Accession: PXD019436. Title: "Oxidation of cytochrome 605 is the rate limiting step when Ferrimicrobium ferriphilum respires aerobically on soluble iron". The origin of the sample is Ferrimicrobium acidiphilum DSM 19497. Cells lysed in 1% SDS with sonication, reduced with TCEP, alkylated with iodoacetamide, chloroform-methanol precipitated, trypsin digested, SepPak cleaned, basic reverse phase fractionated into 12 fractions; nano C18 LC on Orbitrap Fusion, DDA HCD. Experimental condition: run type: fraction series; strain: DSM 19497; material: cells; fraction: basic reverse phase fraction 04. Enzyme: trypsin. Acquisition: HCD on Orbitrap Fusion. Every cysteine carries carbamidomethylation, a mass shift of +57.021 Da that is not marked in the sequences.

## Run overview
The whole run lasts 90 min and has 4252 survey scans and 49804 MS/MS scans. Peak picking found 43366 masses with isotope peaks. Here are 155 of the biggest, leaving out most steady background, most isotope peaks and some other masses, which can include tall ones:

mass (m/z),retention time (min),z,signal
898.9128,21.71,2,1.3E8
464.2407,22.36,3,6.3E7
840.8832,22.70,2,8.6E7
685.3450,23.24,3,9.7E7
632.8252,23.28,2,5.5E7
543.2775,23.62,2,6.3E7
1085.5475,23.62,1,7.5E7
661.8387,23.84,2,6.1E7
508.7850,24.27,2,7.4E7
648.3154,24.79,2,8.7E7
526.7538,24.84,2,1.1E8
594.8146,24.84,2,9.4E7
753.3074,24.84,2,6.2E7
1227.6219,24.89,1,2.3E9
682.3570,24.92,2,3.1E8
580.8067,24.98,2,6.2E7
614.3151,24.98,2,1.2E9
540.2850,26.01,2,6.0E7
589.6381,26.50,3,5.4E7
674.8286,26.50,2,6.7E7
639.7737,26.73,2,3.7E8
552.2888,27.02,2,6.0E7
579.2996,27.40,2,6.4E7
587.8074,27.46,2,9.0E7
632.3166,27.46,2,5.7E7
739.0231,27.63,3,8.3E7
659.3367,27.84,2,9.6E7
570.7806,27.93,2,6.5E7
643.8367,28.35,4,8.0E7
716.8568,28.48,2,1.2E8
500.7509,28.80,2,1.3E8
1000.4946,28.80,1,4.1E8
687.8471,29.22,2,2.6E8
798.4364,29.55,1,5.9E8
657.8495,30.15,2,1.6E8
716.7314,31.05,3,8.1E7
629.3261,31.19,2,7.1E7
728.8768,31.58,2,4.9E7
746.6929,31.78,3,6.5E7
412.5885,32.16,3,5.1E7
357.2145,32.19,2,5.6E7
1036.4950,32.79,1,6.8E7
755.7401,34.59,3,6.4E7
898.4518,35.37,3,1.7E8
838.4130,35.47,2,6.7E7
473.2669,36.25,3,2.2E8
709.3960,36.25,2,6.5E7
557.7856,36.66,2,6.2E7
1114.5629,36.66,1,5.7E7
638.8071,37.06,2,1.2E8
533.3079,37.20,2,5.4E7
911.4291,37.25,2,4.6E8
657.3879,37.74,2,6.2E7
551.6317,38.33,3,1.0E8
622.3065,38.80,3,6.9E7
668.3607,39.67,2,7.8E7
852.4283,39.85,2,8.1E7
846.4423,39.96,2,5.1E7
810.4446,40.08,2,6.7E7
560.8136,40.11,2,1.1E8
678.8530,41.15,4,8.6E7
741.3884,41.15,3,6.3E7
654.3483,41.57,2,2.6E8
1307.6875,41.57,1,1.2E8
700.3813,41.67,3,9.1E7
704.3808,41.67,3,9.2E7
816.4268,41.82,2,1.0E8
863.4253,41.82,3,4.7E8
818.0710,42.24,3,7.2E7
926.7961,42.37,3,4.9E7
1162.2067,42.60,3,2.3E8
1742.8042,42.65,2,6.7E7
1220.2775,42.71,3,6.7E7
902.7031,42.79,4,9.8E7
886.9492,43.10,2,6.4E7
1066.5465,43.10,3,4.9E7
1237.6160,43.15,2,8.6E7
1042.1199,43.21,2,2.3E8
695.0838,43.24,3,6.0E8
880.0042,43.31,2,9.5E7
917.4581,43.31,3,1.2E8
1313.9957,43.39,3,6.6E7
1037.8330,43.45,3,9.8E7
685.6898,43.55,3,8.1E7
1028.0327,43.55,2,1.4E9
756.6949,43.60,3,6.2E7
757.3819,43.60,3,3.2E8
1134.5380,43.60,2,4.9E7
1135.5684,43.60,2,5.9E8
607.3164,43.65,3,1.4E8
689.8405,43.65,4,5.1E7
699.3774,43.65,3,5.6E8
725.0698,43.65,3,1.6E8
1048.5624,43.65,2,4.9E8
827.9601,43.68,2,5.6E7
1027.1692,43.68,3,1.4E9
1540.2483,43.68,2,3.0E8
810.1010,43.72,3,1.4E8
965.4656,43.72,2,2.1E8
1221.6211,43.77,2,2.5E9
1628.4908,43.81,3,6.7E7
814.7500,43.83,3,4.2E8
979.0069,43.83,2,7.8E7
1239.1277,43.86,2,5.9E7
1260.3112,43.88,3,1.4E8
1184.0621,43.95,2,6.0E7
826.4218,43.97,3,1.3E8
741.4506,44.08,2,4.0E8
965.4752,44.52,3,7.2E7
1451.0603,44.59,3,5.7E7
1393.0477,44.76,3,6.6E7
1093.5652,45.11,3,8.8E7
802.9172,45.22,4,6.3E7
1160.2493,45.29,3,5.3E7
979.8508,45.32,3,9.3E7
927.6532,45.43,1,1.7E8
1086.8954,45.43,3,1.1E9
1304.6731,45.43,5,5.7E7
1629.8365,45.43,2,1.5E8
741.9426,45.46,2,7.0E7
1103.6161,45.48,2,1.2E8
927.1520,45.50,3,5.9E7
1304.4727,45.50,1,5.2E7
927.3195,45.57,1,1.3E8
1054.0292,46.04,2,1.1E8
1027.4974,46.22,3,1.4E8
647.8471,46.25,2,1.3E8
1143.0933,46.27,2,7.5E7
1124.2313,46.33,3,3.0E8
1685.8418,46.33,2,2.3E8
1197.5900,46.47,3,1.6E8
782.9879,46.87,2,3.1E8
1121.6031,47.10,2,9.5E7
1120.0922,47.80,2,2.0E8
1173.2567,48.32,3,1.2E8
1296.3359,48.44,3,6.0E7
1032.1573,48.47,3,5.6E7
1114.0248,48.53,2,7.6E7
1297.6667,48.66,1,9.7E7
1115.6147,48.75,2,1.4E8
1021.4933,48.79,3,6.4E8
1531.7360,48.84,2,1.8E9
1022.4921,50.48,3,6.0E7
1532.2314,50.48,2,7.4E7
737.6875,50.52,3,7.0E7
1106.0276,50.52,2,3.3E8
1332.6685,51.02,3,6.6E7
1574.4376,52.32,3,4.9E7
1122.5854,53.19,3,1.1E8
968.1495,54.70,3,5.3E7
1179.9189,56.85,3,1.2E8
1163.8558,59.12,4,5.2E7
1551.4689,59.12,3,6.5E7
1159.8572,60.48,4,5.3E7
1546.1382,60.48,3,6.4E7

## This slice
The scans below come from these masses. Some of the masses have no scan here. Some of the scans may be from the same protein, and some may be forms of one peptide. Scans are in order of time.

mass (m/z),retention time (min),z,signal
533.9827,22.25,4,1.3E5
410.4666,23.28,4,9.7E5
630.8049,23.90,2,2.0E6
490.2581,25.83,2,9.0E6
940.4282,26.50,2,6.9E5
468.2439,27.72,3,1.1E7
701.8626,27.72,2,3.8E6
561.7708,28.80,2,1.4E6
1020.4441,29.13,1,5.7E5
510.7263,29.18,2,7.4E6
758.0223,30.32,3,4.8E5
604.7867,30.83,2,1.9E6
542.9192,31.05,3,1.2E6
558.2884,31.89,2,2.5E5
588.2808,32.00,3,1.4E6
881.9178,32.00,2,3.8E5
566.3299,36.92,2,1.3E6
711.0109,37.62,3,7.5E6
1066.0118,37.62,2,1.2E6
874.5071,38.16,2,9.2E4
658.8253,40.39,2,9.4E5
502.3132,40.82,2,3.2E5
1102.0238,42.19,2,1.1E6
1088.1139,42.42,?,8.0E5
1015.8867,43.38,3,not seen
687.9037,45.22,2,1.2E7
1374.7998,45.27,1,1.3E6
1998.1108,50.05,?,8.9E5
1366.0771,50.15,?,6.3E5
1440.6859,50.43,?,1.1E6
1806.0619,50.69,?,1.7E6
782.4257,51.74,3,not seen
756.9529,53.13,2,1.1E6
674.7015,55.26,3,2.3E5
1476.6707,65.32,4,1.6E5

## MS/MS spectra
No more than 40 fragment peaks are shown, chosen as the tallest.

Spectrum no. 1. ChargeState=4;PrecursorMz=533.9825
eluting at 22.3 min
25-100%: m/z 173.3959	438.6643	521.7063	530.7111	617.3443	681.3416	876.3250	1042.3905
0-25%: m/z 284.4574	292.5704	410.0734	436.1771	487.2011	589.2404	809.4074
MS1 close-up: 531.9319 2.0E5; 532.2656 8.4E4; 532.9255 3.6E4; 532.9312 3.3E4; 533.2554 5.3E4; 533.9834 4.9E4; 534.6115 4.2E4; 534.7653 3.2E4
Peptide: HGHNEGDEPSYTQPVM[Oxidation]YR [probable, 90%]
Explained peaks: [(681.34, "y5"), (521.71, "b10-H2O++"), (530.71, "b10++"), (617.34, "y5-CH4SO"), (1042.39, "b10-H2O"), (438.66, "b8++"), (876.33, "b8"), (809.41, "y6"), (487.20, "b9++")]

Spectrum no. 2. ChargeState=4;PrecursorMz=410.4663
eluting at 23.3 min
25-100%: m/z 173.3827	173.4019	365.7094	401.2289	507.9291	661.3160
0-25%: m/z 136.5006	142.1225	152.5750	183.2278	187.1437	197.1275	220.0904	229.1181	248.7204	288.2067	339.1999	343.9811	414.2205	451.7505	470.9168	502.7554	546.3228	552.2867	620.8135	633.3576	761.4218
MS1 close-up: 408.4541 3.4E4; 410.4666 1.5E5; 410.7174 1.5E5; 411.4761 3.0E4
Peptide: VEGIHVGASKEDQ[Deamidated]LR [likely, 80%]
Explained peaks: [(661.32, "y5"), (502.76, "y9++"), (620.81, "y11++"), (470.92, "y13+++"), (552.29, "y10++"), (414.22, "y11+++"), (288.21, "y2"), (229.12, "b2")]

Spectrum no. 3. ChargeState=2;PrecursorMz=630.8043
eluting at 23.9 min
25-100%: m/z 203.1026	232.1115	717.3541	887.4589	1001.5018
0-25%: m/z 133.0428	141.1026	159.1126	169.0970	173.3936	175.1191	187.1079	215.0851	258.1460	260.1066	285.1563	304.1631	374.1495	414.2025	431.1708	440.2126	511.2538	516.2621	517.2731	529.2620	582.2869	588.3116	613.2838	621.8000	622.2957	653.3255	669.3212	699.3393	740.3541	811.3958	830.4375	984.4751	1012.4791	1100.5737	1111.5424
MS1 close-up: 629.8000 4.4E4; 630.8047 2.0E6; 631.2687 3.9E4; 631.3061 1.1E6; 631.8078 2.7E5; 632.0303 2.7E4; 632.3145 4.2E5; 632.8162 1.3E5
Peptide: CVNGIEANVER [confident, 99%]
Explained peaks: [(1001.50, "y9"), (232.11, "a2"), (717.35, "y6"), (887.46, "y8"), (588.31, "y5"), (260.11, "b2"), (984.48, "y9-NH3"), (133.04, "a1"), (830.44, "y7"), (431.17, "b4"), (374.15, "b3"), (1100.57, "y10"), (175.12, "y1"), (517.27, "y4"), (304.16, "y2"), (699.34, "y6-H2O"), (285.16, "internal-NGI"), (622.30, "parent-NH3++"), (621.80, "parent-H2O++")]

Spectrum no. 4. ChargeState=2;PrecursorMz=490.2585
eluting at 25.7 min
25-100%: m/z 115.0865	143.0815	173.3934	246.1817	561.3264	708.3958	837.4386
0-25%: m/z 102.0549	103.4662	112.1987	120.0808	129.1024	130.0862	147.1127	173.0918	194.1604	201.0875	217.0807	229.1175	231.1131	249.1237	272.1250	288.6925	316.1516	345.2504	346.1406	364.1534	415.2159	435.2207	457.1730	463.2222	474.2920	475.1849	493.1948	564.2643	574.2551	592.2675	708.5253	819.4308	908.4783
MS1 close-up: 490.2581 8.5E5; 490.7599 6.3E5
Peptide: AAEFSEVVK [confident, 99%]
Explained peaks: [(708.40, "y6"), (837.44, "y7"), (115.09, "a2"), (143.08, "b2"), (561.33, "y5"), (246.18, "y2"), (819.43, "y7-H2O"), (272.13, "b3"), (102.05, "immonium E"), (345.25, "y3"), (908.48, "y8"), (147.11, "y1"), (201.09, "internal-AE"), (463.22, "internal-FSEV"), (346.14, "internal-EFS-H2O"), (173.09, "internal-AE-CO"), (316.15, "internal-SEV"), (364.15, "internal-EFS"), (474.29, "y4"), (129.10, "y1-H2O"), (217.08, "internal-SE"), (130.09, "y1-NH3"), (493.19, "internal-EFSE"), (120.08, "immonium F"), (229.12, "internal-EV")]

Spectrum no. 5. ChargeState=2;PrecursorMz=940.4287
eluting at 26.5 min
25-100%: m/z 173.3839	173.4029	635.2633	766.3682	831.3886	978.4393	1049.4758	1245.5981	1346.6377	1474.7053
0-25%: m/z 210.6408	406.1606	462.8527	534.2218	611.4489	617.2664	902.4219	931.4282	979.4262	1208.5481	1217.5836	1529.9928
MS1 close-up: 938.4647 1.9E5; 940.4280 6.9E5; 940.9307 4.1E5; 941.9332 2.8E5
Peptide: EAMERPTYAPVTQGADGS [probable, 90%]
Explained peaks: [(1049.48, "b9"), (1245.60, "b11"), (831.39, "y9"), (1346.64, "b12"), (766.37, "b14++"), (978.44, "b8"), (635.26, "y7"), (1474.71, "b13"), (617.27, "b5"), (534.22, "y6"), (931.43, "parent-H2O++"), (902.42, "y10"), (406.16, "y5")]

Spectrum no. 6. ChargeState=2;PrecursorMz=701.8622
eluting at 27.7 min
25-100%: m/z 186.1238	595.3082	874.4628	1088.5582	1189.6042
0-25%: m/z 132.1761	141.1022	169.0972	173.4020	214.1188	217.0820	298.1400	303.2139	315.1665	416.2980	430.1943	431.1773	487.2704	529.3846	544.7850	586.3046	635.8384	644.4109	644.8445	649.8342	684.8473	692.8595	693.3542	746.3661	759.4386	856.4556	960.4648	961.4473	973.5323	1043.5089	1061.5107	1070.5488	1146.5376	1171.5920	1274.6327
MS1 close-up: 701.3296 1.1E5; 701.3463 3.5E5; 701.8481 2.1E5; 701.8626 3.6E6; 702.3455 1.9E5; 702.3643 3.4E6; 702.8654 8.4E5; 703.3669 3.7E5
Peptide: NVTDVDDDILRK [confident, 99%]
Explained peaks: [(1189.60, "y10"), (186.12, "a2"), (1088.56, "y9"), (874.46, "y7"), (595.31, "y10++"), (214.12, "b2"), (973.53, "y8"), (759.44, "y6"), (644.41, "y5"), (693.35, "parent-NH3++"), (1171.59, "y10-H2O"), (529.38, "y4"), (487.27, "y8++"), (644.84, "y11++"), (315.17, "b3"), (430.19, "b4"), (692.86, "parent-H2O++"), (1070.55, "y9-H2O"), (544.79, "y9++"), (217.08, "internal-TD"), (856.46, "y7-H2O"), (586.30, "y10-H2O++"), (635.84, "y11-H2O++"), (303.21, "y2"), (416.30, "y3"), (431.18, "internal-TDVD"), (298.14, "b3-NH3")]

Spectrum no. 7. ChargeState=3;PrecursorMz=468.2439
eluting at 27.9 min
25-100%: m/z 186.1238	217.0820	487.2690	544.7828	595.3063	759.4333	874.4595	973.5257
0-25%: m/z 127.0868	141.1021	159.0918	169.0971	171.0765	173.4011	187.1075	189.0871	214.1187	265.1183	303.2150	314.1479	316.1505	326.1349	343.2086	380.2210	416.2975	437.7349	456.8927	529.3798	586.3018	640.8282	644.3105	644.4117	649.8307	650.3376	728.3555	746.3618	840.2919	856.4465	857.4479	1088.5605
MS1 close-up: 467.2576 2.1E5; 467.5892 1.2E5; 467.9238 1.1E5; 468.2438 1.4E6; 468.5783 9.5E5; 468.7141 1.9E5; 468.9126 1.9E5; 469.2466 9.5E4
The same neutral mass as scan 6, at another charge and at about the same time. The peaks in common include that scan's y5, y6, y7, y8, y8++, y9, y9++ and y10++.
Peptide: NVTDVDDDILRK [confident, 99%]
Explained peaks: [(595.31, "y10++"), (186.12, "a2"), (874.46, "y7"), (487.27, "y8++"), (973.53, "y8"), (759.43, "y6"), (217.08, "internal-TD"), (544.78, "y9++"), (437.73, "y7++"), (416.30, "y3"), (529.38, "y4"), (644.41, "y5"), (214.12, "b2"), (189.09, "internal-TD-CO"), (380.22, "y6++"), (586.30, "y10-H2O++"), (1088.56, "y9"), (303.22, "y2"), (857.45, "y7-H2O iso1"), (856.45, "y7-H2O"), (316.15, "internal-VTD")]

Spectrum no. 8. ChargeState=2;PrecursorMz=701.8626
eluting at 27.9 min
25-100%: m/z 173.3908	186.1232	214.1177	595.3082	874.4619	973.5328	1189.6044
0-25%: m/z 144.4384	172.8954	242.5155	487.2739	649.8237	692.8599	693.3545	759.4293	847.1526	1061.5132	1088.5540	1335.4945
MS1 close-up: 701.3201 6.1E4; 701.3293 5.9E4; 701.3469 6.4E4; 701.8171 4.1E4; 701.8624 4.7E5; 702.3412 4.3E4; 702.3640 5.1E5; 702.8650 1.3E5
Same neutral mass as scan 7, at another charge and at about the same time. The peaks in common include that scan's b2, y6, y7, y8, y8++, y9 and y10++.
Peptide: NVTDVDDDILRK [probable, 90%]
Explained peaks: [(1189.60, "y10"), (595.31, "y10++"), (186.12, "a2"), (874.46, "y7"), (973.53, "y8"), (214.12, "b2"), (1088.55, "y9"), (693.35, "parent-NH3++"), (692.86, "parent-H2O++"), (759.43, "y6"), (487.27, "y8++")]

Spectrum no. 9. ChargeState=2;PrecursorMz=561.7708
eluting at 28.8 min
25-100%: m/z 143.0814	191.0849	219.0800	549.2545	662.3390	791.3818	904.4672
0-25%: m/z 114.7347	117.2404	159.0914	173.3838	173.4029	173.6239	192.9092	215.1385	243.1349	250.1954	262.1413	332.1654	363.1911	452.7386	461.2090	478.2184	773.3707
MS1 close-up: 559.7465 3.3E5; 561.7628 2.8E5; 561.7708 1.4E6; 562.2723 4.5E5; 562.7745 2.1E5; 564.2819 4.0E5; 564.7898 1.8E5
Peptide: SMIQ[Deamidated]LADTDK [confident, 99%]
Explained peaks: [(904.47, "y8"), (791.38, "y7"), (662.34, "y6"), (191.08, "a2"), (219.08, "b2"), (549.25, "y5"), (773.37, "y7-H2O"), (243.13, "internal-IQ[Deamidated]"), (478.22, "y4"), (363.19, "y3"), (215.14, "internal-IQ[Deamidated]-CO"), (332.17, "b3"), (452.74, "y8++"), (461.21, "b4"), (262.14, "y2")]

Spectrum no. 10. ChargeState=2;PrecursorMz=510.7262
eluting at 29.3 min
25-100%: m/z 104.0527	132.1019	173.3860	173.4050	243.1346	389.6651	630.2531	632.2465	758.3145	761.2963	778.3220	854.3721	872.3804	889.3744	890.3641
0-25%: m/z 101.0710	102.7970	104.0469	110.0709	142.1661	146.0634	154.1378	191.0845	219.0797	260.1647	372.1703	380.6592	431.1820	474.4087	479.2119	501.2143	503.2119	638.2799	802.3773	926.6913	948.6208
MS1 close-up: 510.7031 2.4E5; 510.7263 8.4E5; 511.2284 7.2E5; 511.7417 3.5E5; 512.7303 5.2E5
Peptide: MSFHEEQL [confident, 98%]
Explained peaks: [(872.38, "y7-NH3"), (104.05, "immonium M"), (761.30, "b6"), (132.10, "y1"), (632.25, "b5"), (243.13, "y2-NH3"), (191.08, "a2"), (372.17, "y3-NH3"), (219.08, "b2"), (501.21, "y4-NH3"), (101.07, "immonium Q"), (260.16, "y2"), (802.38, "y6"), (503.21, "b4"), (638.28, "y5-NH3"), (110.07, "immonium H")]

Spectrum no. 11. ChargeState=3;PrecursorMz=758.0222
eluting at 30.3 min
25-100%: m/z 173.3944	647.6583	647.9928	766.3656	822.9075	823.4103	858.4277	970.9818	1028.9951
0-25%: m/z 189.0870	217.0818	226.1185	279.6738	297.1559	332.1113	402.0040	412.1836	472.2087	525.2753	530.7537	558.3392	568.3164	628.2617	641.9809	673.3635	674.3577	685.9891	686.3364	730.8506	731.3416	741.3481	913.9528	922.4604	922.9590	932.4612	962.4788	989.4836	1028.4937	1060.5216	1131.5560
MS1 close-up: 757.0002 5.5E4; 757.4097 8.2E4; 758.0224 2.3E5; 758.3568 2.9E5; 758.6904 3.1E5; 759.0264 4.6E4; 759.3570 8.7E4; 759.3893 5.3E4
Peptide: SEDPQAIADDVAAGCVN[Deamidated]GTKPR [confident, 99%]
Explained peaks: [(647.99, "y19+++ iso1"), (647.66, "y19+++"), (766.37, "y15++"), (970.98, "y19++"), (858.43, "y17++"), (823.41, "y16++ iso1"), (822.91, "y16++"), (1029.00, "y20++ iso1"), (989.48, "y9"), (1028.49, "y20++"), (673.36, "y6"), (217.08, "b2"), (628.26, "b6"), (730.85, "y14++"), (558.34, "y5"), (922.96, "y18++ iso1"), (1060.52, "y10"), (189.09, "a2"), (332.11, "b3"), (913.95, "y18-NH3++"), (1131.56, "y11"), (226.12, "internal-PQ"), (922.46, "y18++"), (932.46, "y8"), (297.16, "internal-PQA"), (412.18, "internal-DPQA"), (741.35, "b7"), (279.67, "y5++"), (962.48, "y19-NH3++")]

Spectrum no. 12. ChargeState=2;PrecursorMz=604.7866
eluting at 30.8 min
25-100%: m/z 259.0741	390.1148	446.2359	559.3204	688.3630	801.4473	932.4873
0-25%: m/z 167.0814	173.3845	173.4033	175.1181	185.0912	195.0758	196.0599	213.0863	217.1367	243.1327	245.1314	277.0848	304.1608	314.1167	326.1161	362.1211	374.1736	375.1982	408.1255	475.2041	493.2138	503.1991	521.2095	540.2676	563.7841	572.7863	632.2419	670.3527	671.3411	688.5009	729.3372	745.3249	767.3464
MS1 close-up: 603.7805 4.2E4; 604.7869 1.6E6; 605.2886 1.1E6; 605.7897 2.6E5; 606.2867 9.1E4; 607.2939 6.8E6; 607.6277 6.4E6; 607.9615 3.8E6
Peptide: EM[Oxidation]MLELAAER [confident, 99%]
Explained peaks: [(688.36, "y6"), (932.49, "y8"), (801.45, "y7"), (390.11, "b3-H2O"), (559.32, "y5"), (446.24, "y4"), (259.07, "b2-H2O"), (503.20, "b4-H2O"), (375.20, "y3"), (277.08, "b2"), (632.24, "b5-H2O"), (408.13, "b3"), (670.35, "y6-H2O"), (175.12, "y1"), (213.09, "b2-CH4SO"), (304.16, "y2"), (374.17, "internal-MLE"), (243.13, "internal-LE"), (572.79, "parent-CH4SO++"), (493.21, "a4"), (521.21, "b4"), (745.32, "b6-H2O"), (671.34, "y6-NH3"), (540.27, "y9++"), (217.14, "internal-ML-CO"), (245.13, "internal-ML")]

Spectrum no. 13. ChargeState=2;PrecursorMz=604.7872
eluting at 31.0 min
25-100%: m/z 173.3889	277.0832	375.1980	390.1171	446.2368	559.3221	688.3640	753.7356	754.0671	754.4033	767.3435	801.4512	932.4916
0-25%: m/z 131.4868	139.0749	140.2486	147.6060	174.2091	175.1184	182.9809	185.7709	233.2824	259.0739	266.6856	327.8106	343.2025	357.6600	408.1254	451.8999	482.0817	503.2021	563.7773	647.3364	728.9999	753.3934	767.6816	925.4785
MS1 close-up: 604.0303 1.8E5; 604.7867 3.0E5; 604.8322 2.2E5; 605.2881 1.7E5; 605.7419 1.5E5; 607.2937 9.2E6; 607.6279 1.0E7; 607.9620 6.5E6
The same precursor as scan 12 and at about the same time. The peaks in common include that scan's b3, y1, y3, y4, y5, y6, y7 and y8.
Peptide: EM[Oxidation]MLELAAER [confident, 99%]
Explained peaks: [(688.36, "y6"), (559.32, "y5"), (932.49, "y8"), (390.12, "b3-H2O"), (801.45, "y7"), (446.24, "y4"), (277.08, "b2"), (375.20, "y3"), (259.07, "b2-H2O"), (175.12, "y1"), (503.20, "b4-H2O"), (408.13, "b3")]

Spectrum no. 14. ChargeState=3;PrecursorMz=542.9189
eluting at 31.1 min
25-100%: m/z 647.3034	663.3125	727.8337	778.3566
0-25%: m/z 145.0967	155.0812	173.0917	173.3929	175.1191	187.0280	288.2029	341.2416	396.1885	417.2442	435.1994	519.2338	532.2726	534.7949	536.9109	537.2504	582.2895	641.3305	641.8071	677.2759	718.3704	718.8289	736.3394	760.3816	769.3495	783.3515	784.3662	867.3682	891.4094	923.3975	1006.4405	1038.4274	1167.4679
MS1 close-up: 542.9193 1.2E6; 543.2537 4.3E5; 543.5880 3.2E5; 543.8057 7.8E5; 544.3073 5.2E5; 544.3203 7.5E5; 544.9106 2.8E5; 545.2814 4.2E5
Peptide: ATEYRDMLDDELR [confident, 99%]
Explained peaks: [(727.83, "y11++"), (663.31, "y10++"), (647.30, "y5"), (778.36, "y12++"), (532.27, "y4"), (718.83, "y11-H2O++"), (145.10, "a2"), (867.37, "b7"), (760.38, "y6"), (173.09, "b2"), (288.20, "y2"), (417.24, "y3"), (769.35, "y12-H2O++"), (1006.44, "y8"), (537.25, "parent-NH3+++"), (435.20, "internal-YRD"), (155.08, "b2-H2O"), (536.91, "parent-H2O+++"), (175.12, "y1")]

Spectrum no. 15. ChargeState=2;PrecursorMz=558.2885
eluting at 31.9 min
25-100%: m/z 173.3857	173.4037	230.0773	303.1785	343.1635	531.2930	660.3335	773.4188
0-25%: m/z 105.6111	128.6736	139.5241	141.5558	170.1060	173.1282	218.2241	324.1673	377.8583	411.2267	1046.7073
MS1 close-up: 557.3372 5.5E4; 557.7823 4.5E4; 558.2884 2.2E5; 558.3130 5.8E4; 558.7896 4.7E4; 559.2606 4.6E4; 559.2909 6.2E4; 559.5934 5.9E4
Peptide: DNLLELN[Deamidated]QR [probable, 95%]
Explained peaks: [(660.33, "y5"), (773.42, "y6"), (230.08, "b2"), (343.16, "b3"), (303.18, "y2"), (531.29, "y4")]

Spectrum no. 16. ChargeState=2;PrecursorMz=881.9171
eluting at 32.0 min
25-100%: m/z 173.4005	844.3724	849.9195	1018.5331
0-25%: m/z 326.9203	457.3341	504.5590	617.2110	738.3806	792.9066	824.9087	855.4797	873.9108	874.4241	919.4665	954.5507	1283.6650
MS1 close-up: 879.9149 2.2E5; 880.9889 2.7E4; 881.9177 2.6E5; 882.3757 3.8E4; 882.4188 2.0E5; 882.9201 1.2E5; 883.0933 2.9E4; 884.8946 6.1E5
Peptide: DGDEEAKVEM[Oxidation]VAANLR [probable, 90%]
Explained peaks: [(849.92, "parent-CH4SO++"), (1018.53, "y9"), (844.37, "b8"), (919.47, "y8"), (617.21, "b6"), (738.38, "y13++")]

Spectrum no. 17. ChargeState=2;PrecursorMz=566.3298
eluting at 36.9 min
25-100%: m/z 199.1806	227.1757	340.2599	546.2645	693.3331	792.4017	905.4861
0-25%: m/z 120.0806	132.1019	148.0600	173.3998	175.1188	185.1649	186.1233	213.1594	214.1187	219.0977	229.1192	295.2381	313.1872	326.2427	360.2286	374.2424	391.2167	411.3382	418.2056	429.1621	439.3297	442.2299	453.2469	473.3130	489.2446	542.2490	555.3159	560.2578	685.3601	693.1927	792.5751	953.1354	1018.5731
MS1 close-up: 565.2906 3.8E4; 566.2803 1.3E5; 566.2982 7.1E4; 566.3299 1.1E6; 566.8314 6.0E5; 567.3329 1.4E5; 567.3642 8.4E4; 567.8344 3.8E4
Peptide: LLIVFGAGGER [confident, 99%]
Explained peaks: [(693.33, "y7"), (792.40, "y8"), (905.49, "y9"), (227.18, "b2"), (546.26, "y6"), (199.18, "a2"), (340.26, "b3"), (185.16, "internal-IV-CO"), (213.16, "internal-IV"), (418.21, "y4"), (489.24, "y5"), (439.33, "b4"), (1018.57, "y10"), (326.24, "internal-LIV"), (473.31, "internal-LIVF"), (360.23, "internal-IVF"), (453.25, "y9++"), (120.08, "immonium F"), (175.12, "y1")]

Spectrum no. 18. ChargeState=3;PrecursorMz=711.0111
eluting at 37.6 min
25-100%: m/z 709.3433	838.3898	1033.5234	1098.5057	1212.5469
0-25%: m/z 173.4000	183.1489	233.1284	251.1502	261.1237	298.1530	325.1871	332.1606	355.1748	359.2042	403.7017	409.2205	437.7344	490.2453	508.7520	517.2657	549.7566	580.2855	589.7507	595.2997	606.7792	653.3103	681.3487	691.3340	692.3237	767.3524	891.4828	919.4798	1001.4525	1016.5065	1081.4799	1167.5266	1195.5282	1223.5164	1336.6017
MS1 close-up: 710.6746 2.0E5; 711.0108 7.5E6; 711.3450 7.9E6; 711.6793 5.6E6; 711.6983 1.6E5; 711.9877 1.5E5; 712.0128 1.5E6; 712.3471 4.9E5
Peptide: HLTGWNPLNPYANYMPSR [confident, 99%]
Explained peaks: [(709.34, "b6"), (1098.51, "y9"), (1212.55, "y10"), (838.39, "y7"), (1033.52, "b9"), (549.76, "y9++"), (767.35, "y6"), (325.19, "internal-NPL"), (919.48, "b8"), (403.70, "b7++"), (359.20, "y3"), (1001.45, "y8"), (355.17, "b6++"), (490.25, "y4"), (653.31, "y5"), (595.30, "b5"), (233.13, "internal-PY-CO"), (251.15, "b2"), (606.78, "y10++"), (298.15, "b5++"), (261.12, "internal-PY"), (1195.53, "y10-NH3"), (508.75, "b9-NH3++"), (691.33, "b6-H2O"), (1081.48, "y9-NH3"), (891.48, "a8"), (681.35, "a6"), (1016.51, "b9-NH3"), (517.27, "b9++"), (332.16, "internal-PYA"), (409.22, "b4")]

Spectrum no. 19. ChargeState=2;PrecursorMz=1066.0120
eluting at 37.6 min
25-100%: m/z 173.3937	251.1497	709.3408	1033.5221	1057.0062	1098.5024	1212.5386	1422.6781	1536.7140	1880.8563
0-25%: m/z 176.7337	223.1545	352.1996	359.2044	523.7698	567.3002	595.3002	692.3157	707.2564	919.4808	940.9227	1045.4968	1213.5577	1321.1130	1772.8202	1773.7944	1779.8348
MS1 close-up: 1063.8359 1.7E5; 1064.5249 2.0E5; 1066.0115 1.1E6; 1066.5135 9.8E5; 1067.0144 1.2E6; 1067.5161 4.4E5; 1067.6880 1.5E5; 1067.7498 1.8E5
The same neutral mass as scan 18, at another charge and at about the same time. Recurring here: that scan's b2, b5, b6, b8, b9, y3, y9 and y10.
Peptide: HLTGWNPLNPYANYMPSR [probable, 90%]
Explained peaks: [(1422.68, "y12"), (1098.50, "y9"), (1057.01, "parent-H2O++"), (1880.86, "y16"), (709.34, "b6"), (1536.71, "y13"), (251.15, "b2"), (1033.52, "b9"), (1212.54, "y10"), (1779.83, "y15"), (359.20, "y3"), (223.15, "a2"), (919.48, "b8"), (595.30, "b5"), (692.32, "b6-NH3"), (1772.82, "b15"), (567.30, "a5"), (352.20, "b3"), (940.92, "y16++")]

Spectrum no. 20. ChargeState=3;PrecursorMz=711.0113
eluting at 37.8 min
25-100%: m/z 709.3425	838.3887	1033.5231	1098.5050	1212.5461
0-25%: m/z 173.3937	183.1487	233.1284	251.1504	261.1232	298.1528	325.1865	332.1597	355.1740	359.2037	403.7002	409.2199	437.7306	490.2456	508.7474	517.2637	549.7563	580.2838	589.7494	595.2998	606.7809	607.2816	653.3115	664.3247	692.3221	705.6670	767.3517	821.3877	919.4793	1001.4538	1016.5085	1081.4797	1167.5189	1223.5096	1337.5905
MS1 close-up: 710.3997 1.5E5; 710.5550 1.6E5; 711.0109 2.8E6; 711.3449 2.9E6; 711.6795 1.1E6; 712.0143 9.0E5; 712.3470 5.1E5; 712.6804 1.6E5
The same precursor as scan 18 and at about the same time. The peaks in common include that scan's y5, y6, y7, y8, y9, y9++, y10 and y10++.
Peptide: HLTGWNPLNPYANYMPSR [confident, 99%]
Explained peaks: [(709.34, "b6"), (1098.51, "y9"), (1212.55, "y10"), (1033.52, "b9"), (838.39, "y7"), (549.76, "y9++"), (767.35, "y6"), (325.19, "internal-NPL"), (919.48, "b8"), (403.70, "b7++"), (355.17, "b6++"), (359.20, "y3"), (1001.45, "y8"), (490.25, "y4"), (653.31, "y5"), (233.13, "internal-PY-CO"), (595.30, "b5"), (251.15, "b2"), (607.28, "y10++ iso1"), (261.12, "internal-PY"), (606.78, "y10++"), (298.15, "b5++"), (1081.48, "y9-NH3"), (517.26, "b9++"), (332.16, "internal-PYA"), (692.32, "b6-NH3"), (409.22, "b4"), (508.75, "b9-NH3++"), (821.39, "b14++")]

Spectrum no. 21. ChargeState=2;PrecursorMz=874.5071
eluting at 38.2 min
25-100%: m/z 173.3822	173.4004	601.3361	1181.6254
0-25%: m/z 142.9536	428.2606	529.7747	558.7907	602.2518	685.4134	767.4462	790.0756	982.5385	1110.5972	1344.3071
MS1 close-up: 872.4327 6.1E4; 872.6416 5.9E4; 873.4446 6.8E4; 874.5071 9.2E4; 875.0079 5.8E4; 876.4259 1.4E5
Peptide: LGVALIAQSQPEIPGVR [probable, 90%]
Explained peaks: [(1181.63, "y11"), (1110.60, "y10"), (428.26, "y4"), (982.54, "y9"), (767.45, "y7")]

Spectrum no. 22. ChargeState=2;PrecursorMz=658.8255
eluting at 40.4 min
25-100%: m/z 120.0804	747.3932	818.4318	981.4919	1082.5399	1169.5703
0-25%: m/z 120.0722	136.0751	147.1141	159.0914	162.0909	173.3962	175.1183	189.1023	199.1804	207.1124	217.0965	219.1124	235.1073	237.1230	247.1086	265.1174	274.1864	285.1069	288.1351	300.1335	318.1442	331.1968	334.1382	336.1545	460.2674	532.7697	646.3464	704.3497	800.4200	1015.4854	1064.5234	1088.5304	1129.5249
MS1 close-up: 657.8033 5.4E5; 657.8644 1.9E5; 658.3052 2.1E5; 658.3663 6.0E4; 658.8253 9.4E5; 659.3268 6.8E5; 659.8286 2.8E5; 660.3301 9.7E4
Peptide: FSTYATWWVR [confident, 99%]
Explained peaks: [(818.43, "y6"), (747.39, "y5"), (981.49, "y7"), (1082.54, "y8"), (120.08, "immonium F"), (1169.57, "y9"), (646.35, "y4"), (318.14, "b3-H2O"), (207.11, "a2"), (237.12, "internal-TY-CO"), (460.27, "y3"), (175.12, "y1"), (217.10, "b2-H2O"), (159.09, "immonium W"), (235.11, "b2"), (136.08, "immonium Y"), (532.77, "y8-H2O++"), (265.12, "internal-TY"), (274.19, "y2"), (800.42, "y6-H2O"), (1064.52, "y8-H2O"), (336.15, "b3"), (288.14, "internal-TW"), (247.11, "internal-TY-H2O")]

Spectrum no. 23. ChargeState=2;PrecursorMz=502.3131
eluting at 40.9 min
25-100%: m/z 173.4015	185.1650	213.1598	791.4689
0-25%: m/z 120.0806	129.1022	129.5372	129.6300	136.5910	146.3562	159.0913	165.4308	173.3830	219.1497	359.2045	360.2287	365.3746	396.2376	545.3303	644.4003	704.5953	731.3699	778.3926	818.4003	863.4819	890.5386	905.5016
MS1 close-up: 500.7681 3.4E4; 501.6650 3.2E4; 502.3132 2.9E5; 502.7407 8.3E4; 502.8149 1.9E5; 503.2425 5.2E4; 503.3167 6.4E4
Peptide: LVFVGDLLK [confident, 99%]
Explained peaks: [(791.47, "y7"), (185.17, "a2"), (213.16, "b2"), (644.40, "y6"), (545.33, "y5"), (890.54, "y8"), (396.24, "y7++"), (120.08, "immonium F"), (360.23, "b3"), (129.10, "y1-H2O")]

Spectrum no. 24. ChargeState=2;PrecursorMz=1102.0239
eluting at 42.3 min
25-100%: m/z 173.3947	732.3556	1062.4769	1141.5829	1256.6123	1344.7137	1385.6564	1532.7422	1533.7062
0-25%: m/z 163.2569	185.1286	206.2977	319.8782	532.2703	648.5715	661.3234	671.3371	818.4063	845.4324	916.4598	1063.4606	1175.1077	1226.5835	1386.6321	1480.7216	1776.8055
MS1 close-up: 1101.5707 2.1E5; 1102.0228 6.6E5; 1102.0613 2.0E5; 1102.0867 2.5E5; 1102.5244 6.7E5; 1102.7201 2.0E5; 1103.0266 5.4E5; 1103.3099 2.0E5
Peptide: IALEN[Deamidated]EFEDPQALAELEDR [probable, 95%]
Explained peaks: [(1141.58, "y10"), (1256.61, "y11"), (1385.66, "y12"), (1062.48, "b9"), (1532.74, "y13"), (732.36, "y6"), (532.27, "y4"), (845.43, "y7"), (185.13, "b2"), (916.46, "y8"), (1776.81, "y15"), (671.34, "b6"), (661.32, "y5"), (818.41, "b7")]

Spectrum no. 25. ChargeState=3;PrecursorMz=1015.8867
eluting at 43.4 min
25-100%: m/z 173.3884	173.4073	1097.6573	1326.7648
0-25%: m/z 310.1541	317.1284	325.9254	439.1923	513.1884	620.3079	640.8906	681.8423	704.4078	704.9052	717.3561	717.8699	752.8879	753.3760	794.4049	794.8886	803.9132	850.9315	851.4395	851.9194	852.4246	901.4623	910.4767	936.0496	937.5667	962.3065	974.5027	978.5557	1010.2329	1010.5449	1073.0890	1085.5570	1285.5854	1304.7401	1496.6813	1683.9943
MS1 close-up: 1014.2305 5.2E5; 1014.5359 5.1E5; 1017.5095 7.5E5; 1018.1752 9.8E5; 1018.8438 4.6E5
Peptide: TAHEVEIFGQHLAATLTQPSAQLLILDK with an M+1 precursor [probable, 90%]
Explained peaks: [(1097.66, "y10"), (1326.76, "y12"), (974.50, "b18++"), (752.89, "b14++"), (794.40, "b15-H2O++"), (901.46, "b17-H2O++"), (794.89, "b15-NH3++"), (851.44, "b16-NH3++"), (850.93, "b16-H2O++"), (681.84, "b12++"), (910.48, "b17++"), (439.19, "b4"), (717.36, "b13++"), (310.15, "b3")]

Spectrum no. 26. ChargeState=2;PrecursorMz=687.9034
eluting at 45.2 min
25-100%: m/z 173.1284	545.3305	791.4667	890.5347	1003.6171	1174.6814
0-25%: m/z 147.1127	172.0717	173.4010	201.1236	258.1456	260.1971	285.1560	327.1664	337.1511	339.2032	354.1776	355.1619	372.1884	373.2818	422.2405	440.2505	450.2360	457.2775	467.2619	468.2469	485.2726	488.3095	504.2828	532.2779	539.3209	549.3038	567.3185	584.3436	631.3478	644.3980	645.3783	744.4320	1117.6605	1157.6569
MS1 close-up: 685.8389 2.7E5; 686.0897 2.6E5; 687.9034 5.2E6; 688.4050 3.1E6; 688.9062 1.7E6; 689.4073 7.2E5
Against scan 23, the neutral mass is about 371.18 Da heavier. The peaks in common include scan 23's y5, y6, y7 and y8. Shifted by that mass: scan 23's b2 to 584.34 (b6 here).
Peptide: SLGNLVFVGDLLK [confident, 99%]
Explained peaks: [(791.47, "y7"), (890.53, "y8"), (173.13, "a2"), (1174.68, "y11"), (545.33, "y5"), (1003.62, "y9"), (644.40, "y6"), (201.12, "b2"), (485.27, "b5"), (468.25, "b5-NH3"), (372.19, "b4"), (285.16, "internal-LGN"), (355.16, "b4-NH3"), (1117.66, "y10"), (467.26, "b5-H2O"), (1157.66, "y11-NH3"), (373.28, "y3"), (457.28, "a5"), (258.15, "b3"), (172.07, "internal-GN"), (354.18, "b4-H2O"), (567.32, "b6-NH3"), (147.11, "y1"), (488.31, "y4"), (584.34, "b6"), (260.20, "y2")]

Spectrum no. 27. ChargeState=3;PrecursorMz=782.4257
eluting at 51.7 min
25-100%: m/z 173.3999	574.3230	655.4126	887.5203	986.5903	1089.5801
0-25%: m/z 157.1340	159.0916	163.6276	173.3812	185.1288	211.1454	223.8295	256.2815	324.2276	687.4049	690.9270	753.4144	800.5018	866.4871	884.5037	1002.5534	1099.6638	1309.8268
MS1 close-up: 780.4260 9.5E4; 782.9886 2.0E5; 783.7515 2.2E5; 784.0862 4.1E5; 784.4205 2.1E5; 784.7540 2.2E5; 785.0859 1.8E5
Peptide: LATGELLSVWSVSDSLLGQELK [probable, 90%]
Explained peaks: [(887.52, "y8"), (1089.58, "y10"), (574.32, "y5"), (687.40, "y6"), (800.50, "y7"), (1002.55, "y9"), (866.49, "b9-H2O"), (185.13, "b2"), (884.50, "b9"), (159.09, "immonium W"), (157.13, "a2")]

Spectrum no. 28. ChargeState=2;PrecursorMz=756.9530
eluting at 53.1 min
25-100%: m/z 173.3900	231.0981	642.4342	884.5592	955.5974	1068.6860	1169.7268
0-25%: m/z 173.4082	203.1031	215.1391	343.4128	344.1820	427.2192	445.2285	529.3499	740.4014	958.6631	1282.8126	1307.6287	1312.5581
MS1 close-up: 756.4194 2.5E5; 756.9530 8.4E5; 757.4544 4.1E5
Peptide: TELTLAEILQLLR [confident, 99%]
Explained peaks: [(955.60, "y8"), (884.56, "y7"), (1169.73, "y10"), (1068.69, "y9"), (231.10, "b2"), (642.43, "y5"), (1282.81, "y11"), (203.10, "a2"), (427.22, "b4-H2O"), (529.35, "y4"), (344.18, "b3"), (215.14, "internal-LT"), (445.23, "b4")]

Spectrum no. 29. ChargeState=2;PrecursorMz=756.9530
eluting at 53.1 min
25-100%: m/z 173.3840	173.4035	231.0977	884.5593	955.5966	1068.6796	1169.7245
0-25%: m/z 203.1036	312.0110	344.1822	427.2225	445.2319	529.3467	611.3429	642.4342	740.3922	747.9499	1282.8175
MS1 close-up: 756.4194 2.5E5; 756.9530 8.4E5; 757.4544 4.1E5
Same precursor as scan 28 and at about the same time. Shared peaks include that scan's b4, y4, y5, y7, y8, y9, y10 and y11.
Peptide: TELTLAEILQLLR [confident, 99%]
Explained peaks: [(955.60, "y8"), (1169.72, "y10"), (1068.68, "y9"), (884.56, "y7"), (231.10, "b2"), (642.43, "y5"), (529.35, "y4"), (1282.82, "y11"), (427.22, "b4-H2O"), (445.23, "b4"), (344.18, "b3"), (611.34, "b6-H2O"), (747.95, "parent-H2O++"), (203.10, "a2"), (740.39, "b7-H2O")]

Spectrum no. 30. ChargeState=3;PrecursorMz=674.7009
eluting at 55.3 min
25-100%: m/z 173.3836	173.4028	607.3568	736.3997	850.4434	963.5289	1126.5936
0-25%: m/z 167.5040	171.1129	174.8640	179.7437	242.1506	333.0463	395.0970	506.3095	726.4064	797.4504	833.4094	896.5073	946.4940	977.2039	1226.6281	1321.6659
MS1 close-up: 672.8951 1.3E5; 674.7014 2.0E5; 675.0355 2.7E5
Peptide: GIALEEIAVYLNETALFR [confident, 99%]
Explained peaks: [(850.44, "y7"), (1126.59, "y9"), (736.40, "y6"), (607.36, "y5"), (963.53, "y8"), (506.31, "y4"), (242.15, "b3"), (171.11, "b2"), (726.41, "b7"), (833.41, "y7-NH3"), (896.51, "b9"), (946.49, "y8-NH3")]

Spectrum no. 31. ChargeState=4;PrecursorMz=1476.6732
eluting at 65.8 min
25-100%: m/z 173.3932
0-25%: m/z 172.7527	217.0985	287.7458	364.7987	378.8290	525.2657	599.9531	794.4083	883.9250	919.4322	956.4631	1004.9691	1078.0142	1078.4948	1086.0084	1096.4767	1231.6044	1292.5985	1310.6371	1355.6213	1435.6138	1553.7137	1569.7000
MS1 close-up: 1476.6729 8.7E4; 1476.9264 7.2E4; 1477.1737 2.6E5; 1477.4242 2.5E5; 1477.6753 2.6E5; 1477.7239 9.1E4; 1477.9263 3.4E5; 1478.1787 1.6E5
Peptide: unidentified

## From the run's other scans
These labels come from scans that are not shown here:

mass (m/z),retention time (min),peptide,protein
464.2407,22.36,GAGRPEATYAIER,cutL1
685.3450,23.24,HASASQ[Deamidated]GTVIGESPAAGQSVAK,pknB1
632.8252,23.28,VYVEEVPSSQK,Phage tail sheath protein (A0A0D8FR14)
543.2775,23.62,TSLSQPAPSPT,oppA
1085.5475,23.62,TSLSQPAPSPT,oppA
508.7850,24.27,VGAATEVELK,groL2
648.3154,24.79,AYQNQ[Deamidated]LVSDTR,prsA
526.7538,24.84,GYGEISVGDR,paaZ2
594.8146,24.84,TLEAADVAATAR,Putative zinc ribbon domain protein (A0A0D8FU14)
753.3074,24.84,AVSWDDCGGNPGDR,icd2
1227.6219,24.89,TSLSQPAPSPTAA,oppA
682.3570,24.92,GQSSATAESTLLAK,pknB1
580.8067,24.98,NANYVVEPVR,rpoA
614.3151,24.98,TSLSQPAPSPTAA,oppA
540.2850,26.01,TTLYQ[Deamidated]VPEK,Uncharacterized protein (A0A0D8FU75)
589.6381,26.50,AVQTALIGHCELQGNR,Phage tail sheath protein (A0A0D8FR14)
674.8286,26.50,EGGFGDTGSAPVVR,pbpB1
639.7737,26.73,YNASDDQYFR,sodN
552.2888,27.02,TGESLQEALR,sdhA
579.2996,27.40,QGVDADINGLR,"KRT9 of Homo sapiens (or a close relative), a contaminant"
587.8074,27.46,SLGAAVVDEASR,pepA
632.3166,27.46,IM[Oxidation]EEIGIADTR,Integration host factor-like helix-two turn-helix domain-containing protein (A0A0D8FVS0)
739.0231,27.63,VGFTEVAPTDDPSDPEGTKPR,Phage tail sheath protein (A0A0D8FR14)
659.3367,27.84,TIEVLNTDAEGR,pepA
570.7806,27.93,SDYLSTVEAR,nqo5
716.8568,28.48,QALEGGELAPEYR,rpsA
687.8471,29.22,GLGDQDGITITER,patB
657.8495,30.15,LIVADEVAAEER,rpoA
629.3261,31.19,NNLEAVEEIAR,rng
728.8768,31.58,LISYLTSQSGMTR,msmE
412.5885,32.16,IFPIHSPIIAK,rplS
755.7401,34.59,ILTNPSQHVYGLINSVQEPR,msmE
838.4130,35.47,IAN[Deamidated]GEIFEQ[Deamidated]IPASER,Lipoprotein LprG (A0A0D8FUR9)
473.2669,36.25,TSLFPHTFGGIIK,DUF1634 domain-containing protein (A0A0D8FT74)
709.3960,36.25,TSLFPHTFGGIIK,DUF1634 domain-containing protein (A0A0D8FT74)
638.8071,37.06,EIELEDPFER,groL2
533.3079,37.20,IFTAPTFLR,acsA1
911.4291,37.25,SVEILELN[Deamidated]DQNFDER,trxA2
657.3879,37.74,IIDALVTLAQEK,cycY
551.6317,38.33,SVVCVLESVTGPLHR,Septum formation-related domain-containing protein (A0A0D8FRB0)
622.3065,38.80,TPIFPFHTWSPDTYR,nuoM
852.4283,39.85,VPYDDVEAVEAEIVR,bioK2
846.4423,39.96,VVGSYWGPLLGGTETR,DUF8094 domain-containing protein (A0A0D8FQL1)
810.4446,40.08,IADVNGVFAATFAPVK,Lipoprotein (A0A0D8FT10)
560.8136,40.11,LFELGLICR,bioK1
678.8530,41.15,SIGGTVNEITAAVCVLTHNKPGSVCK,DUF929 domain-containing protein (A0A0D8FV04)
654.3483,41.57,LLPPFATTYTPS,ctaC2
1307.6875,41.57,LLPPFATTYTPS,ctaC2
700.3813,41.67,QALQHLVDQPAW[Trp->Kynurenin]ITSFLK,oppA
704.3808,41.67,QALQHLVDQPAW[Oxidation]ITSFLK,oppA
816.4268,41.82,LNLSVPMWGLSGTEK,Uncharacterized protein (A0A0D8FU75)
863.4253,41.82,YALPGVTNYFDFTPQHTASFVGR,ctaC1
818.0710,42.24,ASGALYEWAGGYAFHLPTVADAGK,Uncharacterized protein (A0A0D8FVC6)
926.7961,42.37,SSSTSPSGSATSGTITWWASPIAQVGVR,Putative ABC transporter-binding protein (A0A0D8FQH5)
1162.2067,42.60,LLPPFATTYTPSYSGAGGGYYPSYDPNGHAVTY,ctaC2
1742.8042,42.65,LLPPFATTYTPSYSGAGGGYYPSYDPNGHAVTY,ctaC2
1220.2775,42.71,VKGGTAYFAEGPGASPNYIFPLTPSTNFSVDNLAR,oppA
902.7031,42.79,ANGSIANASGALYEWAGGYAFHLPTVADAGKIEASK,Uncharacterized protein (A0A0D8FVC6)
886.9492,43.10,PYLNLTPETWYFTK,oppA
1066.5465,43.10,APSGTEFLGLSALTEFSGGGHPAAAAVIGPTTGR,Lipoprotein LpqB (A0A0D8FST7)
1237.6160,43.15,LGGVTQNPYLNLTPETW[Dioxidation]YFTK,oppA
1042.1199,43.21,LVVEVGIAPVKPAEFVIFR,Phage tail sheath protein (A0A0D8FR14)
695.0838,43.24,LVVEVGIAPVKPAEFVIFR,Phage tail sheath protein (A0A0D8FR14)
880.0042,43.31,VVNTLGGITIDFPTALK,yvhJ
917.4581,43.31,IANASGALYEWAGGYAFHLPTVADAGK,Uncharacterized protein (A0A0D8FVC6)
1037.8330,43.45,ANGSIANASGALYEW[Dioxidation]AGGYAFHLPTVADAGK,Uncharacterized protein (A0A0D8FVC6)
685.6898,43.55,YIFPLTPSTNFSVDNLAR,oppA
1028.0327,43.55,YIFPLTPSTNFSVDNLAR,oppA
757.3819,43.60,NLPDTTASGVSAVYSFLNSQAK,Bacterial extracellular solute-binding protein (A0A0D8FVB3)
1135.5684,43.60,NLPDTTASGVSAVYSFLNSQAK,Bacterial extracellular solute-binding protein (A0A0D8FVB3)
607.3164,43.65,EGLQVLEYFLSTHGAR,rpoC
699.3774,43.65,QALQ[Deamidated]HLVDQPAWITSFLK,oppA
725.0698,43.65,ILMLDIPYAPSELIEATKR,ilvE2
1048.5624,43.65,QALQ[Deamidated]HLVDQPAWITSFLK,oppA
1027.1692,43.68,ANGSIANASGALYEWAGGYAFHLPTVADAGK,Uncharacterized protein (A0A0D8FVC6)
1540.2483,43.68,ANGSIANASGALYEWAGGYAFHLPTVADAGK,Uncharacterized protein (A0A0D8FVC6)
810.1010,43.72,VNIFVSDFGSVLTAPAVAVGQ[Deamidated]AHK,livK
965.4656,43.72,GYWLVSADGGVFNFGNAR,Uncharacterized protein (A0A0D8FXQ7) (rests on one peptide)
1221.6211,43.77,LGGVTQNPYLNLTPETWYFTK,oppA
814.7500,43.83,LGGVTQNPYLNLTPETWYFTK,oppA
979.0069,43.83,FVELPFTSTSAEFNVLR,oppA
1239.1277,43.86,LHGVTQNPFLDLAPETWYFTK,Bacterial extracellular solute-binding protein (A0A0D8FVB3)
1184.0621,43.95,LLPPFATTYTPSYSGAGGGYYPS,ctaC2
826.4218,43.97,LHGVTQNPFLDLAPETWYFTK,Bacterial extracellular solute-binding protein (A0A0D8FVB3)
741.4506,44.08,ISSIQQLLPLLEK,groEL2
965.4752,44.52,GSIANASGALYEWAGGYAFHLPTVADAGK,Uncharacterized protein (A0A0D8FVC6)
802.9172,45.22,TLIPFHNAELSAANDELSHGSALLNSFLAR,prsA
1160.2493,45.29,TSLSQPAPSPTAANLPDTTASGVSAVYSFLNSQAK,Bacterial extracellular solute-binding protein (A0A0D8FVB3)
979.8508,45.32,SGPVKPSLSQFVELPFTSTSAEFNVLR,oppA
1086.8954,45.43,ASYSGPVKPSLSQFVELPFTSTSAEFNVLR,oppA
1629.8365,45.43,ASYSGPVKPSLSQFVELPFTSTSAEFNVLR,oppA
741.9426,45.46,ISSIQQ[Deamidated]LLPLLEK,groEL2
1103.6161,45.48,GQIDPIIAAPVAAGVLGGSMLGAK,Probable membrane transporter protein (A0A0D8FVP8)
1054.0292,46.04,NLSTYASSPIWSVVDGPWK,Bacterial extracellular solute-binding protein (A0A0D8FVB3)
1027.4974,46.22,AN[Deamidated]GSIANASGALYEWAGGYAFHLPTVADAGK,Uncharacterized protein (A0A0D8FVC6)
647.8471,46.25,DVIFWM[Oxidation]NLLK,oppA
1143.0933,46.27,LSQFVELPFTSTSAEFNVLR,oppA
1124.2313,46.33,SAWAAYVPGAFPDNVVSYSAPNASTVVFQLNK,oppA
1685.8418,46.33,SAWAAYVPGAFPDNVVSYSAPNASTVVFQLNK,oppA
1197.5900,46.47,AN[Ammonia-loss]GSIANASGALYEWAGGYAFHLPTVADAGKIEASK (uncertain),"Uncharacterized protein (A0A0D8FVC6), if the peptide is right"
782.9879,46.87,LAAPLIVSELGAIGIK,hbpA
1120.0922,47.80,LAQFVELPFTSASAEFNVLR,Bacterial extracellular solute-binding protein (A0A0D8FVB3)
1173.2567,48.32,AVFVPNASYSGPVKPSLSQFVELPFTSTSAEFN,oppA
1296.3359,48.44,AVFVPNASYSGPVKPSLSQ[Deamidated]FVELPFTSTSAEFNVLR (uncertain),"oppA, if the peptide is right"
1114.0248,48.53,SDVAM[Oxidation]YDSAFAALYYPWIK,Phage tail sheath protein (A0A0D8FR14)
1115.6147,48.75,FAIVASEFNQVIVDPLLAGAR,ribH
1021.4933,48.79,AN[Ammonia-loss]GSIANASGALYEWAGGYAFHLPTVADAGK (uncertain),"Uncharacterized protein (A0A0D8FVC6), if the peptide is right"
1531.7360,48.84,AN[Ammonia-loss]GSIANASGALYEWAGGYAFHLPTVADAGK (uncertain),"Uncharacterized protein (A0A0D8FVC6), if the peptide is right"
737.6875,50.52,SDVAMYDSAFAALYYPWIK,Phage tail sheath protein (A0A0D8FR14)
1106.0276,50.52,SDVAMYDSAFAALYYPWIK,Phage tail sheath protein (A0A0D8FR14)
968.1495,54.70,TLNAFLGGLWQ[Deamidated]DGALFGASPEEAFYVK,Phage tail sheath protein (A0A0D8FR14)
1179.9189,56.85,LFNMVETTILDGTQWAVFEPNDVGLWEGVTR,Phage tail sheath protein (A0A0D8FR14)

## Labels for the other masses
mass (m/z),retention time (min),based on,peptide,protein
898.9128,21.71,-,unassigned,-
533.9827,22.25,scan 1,HGHNEGDEPSYTQPVM[Oxidation]YR,kgd
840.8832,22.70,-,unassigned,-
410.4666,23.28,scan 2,VEGIHVGASKEDQ[Deamidated]LR (uncertain),"kgd, if the peptide is right"
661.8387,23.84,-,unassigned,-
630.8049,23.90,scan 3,CVNGIEANVER,fumC
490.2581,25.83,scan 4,AAEFSEVVK,fumC
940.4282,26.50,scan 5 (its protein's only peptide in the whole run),EAMERPTYAPVTQGADGS,ddl (rests on one peptide)
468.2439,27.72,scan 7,NVTDVDDDILRK,mshC
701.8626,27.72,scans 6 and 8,NVTDVDDDILRK,mshC
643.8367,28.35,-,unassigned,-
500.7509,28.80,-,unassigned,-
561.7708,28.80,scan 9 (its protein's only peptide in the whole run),SMIQ[Deamidated]LADTDK,DUF4193 family protein (A0A0D8FX87) (rests on one peptide)
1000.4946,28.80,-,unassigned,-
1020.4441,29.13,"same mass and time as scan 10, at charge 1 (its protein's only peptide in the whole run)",MSFHEEQL,ctaA1 (rests on one peptide)
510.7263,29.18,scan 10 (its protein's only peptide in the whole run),MSFHEEQL,ctaA1 (rests on one peptide)
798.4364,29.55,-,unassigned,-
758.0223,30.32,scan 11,SEDPQAIADDVAAGCVN[Deamidated]GTKPR,murE2
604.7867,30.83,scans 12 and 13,EM[Oxidation]MLELAAER,mshC
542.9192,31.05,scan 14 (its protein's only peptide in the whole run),ATEYRDMLDDELR,rpmC (rests on one peptide)
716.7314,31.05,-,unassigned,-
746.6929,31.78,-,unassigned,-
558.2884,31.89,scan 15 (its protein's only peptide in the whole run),DNLLELN[Deamidated]QR,metH (rests on one peptide)
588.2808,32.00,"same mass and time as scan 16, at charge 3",DGDEEAKVEM[Oxidation]VAANLR,sigA
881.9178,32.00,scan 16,DGDEEAKVEM[Oxidation]VAANLR,sigA
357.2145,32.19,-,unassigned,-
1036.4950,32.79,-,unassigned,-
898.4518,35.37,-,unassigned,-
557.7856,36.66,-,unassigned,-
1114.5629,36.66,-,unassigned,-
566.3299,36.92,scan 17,LLIVFGAGGER,murE2
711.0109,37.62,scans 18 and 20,HLTGWNPLNPYANYMPSR,Bacterial extracellular solute-binding protein (A0A0D8FTR0)
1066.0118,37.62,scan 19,HLTGWNPLNPYANYMPSR,Bacterial extracellular solute-binding protein (A0A0D8FTR0)
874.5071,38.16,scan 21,LGVALIAQSQPEIPGVR,sufC2
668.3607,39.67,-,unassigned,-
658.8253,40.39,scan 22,FSTYATWWVR,sigA
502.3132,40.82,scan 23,LVFVGDLLK,mshC
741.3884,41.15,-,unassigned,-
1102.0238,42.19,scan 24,IALEN[Deamidated]EFEDPQALAELEDR,recN
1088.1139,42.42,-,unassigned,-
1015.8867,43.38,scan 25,TAHEVEIFGQHLAATLTQPSAQLLILDK with an M+1 precursor,recN
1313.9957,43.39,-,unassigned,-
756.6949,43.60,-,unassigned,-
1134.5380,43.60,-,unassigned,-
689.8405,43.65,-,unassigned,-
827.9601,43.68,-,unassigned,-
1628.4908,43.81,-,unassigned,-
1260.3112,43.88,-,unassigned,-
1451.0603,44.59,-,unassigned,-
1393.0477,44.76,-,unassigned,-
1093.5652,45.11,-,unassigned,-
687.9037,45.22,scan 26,SLGNLVFVGDLLK,mshC
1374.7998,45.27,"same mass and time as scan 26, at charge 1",SLGNLVFVGDLLK,mshC
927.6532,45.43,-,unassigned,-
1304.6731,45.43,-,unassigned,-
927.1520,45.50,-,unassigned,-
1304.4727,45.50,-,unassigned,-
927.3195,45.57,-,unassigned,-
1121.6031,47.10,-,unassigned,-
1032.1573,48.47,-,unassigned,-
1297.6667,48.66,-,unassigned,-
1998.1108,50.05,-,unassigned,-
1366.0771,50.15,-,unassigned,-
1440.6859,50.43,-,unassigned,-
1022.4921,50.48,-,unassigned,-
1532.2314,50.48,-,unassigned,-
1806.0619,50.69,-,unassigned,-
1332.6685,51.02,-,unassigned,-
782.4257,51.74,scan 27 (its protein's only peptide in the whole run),LATGELLSVWSVSDSLLGQELK,mmgC6 (rests on one peptide)
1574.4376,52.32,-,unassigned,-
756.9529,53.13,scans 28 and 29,TELTLAEILQLLR,kgd
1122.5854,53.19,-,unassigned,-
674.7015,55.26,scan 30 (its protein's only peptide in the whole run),GIALEEIAVYLNETALFR,metH (rests on one peptide)
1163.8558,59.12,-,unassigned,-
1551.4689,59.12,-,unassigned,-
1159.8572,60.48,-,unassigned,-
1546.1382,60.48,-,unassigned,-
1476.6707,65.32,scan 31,unassigned,-

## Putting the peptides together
- Scans 1, 28 and 29: 2 peptides of Multifunctional 2-oxoglutarate metabolism enzyme (kgd, A0A0D8FS52). These scans cover residues 491-503 and 802-819 of its 1289 residues. Scan 2 may belong here too.
- Scans 3 and 4: 2 peptides of Fumarate hydratase class II (fumC, A0A0D8FX52). These scans cover residues 170-178 and 382-392 of its 461 residues.
- Scans 6, 7, 8, 12, 13, 23 and 26: 4 peptides of L-cysteine:1D-myo-inositol 2-amino-2-deoxy-alpha-D-glucopyranoside ligase (mshC, A0A0D8FY50). These scans cover residues 63-74, 157-166 and 270-282 of its 373 residues.
- Scans 11 and 17: 2 peptides of UDP-N-acetylmuramoyl-L-alanyl-D-glutamate--2,6-diaminopimelate ligase (murE2, A0A0D8FTN9). These scans cover residues 352-362 and 390-411 of its 471 residues.
- Scans 15 and 30: 2 peptides of Methionine synthase (metH, A0A0D8FYZ1). These scans cover residues 789-797 and 906-923 of its 1153 residues.
- Scans 16 and 22: 2 peptides of RNA polymerase sigma factor SigA (sigA, A0A0D8FTL8). These scans cover residues 65-80 and 122-131 of its 303 residues.
- Scans 24 and 25: 2 peptides of DNA repair protein RecN (recN, A0A0D8FYB3). These scans cover residues 105-132 and 261-279 of its 527 residues.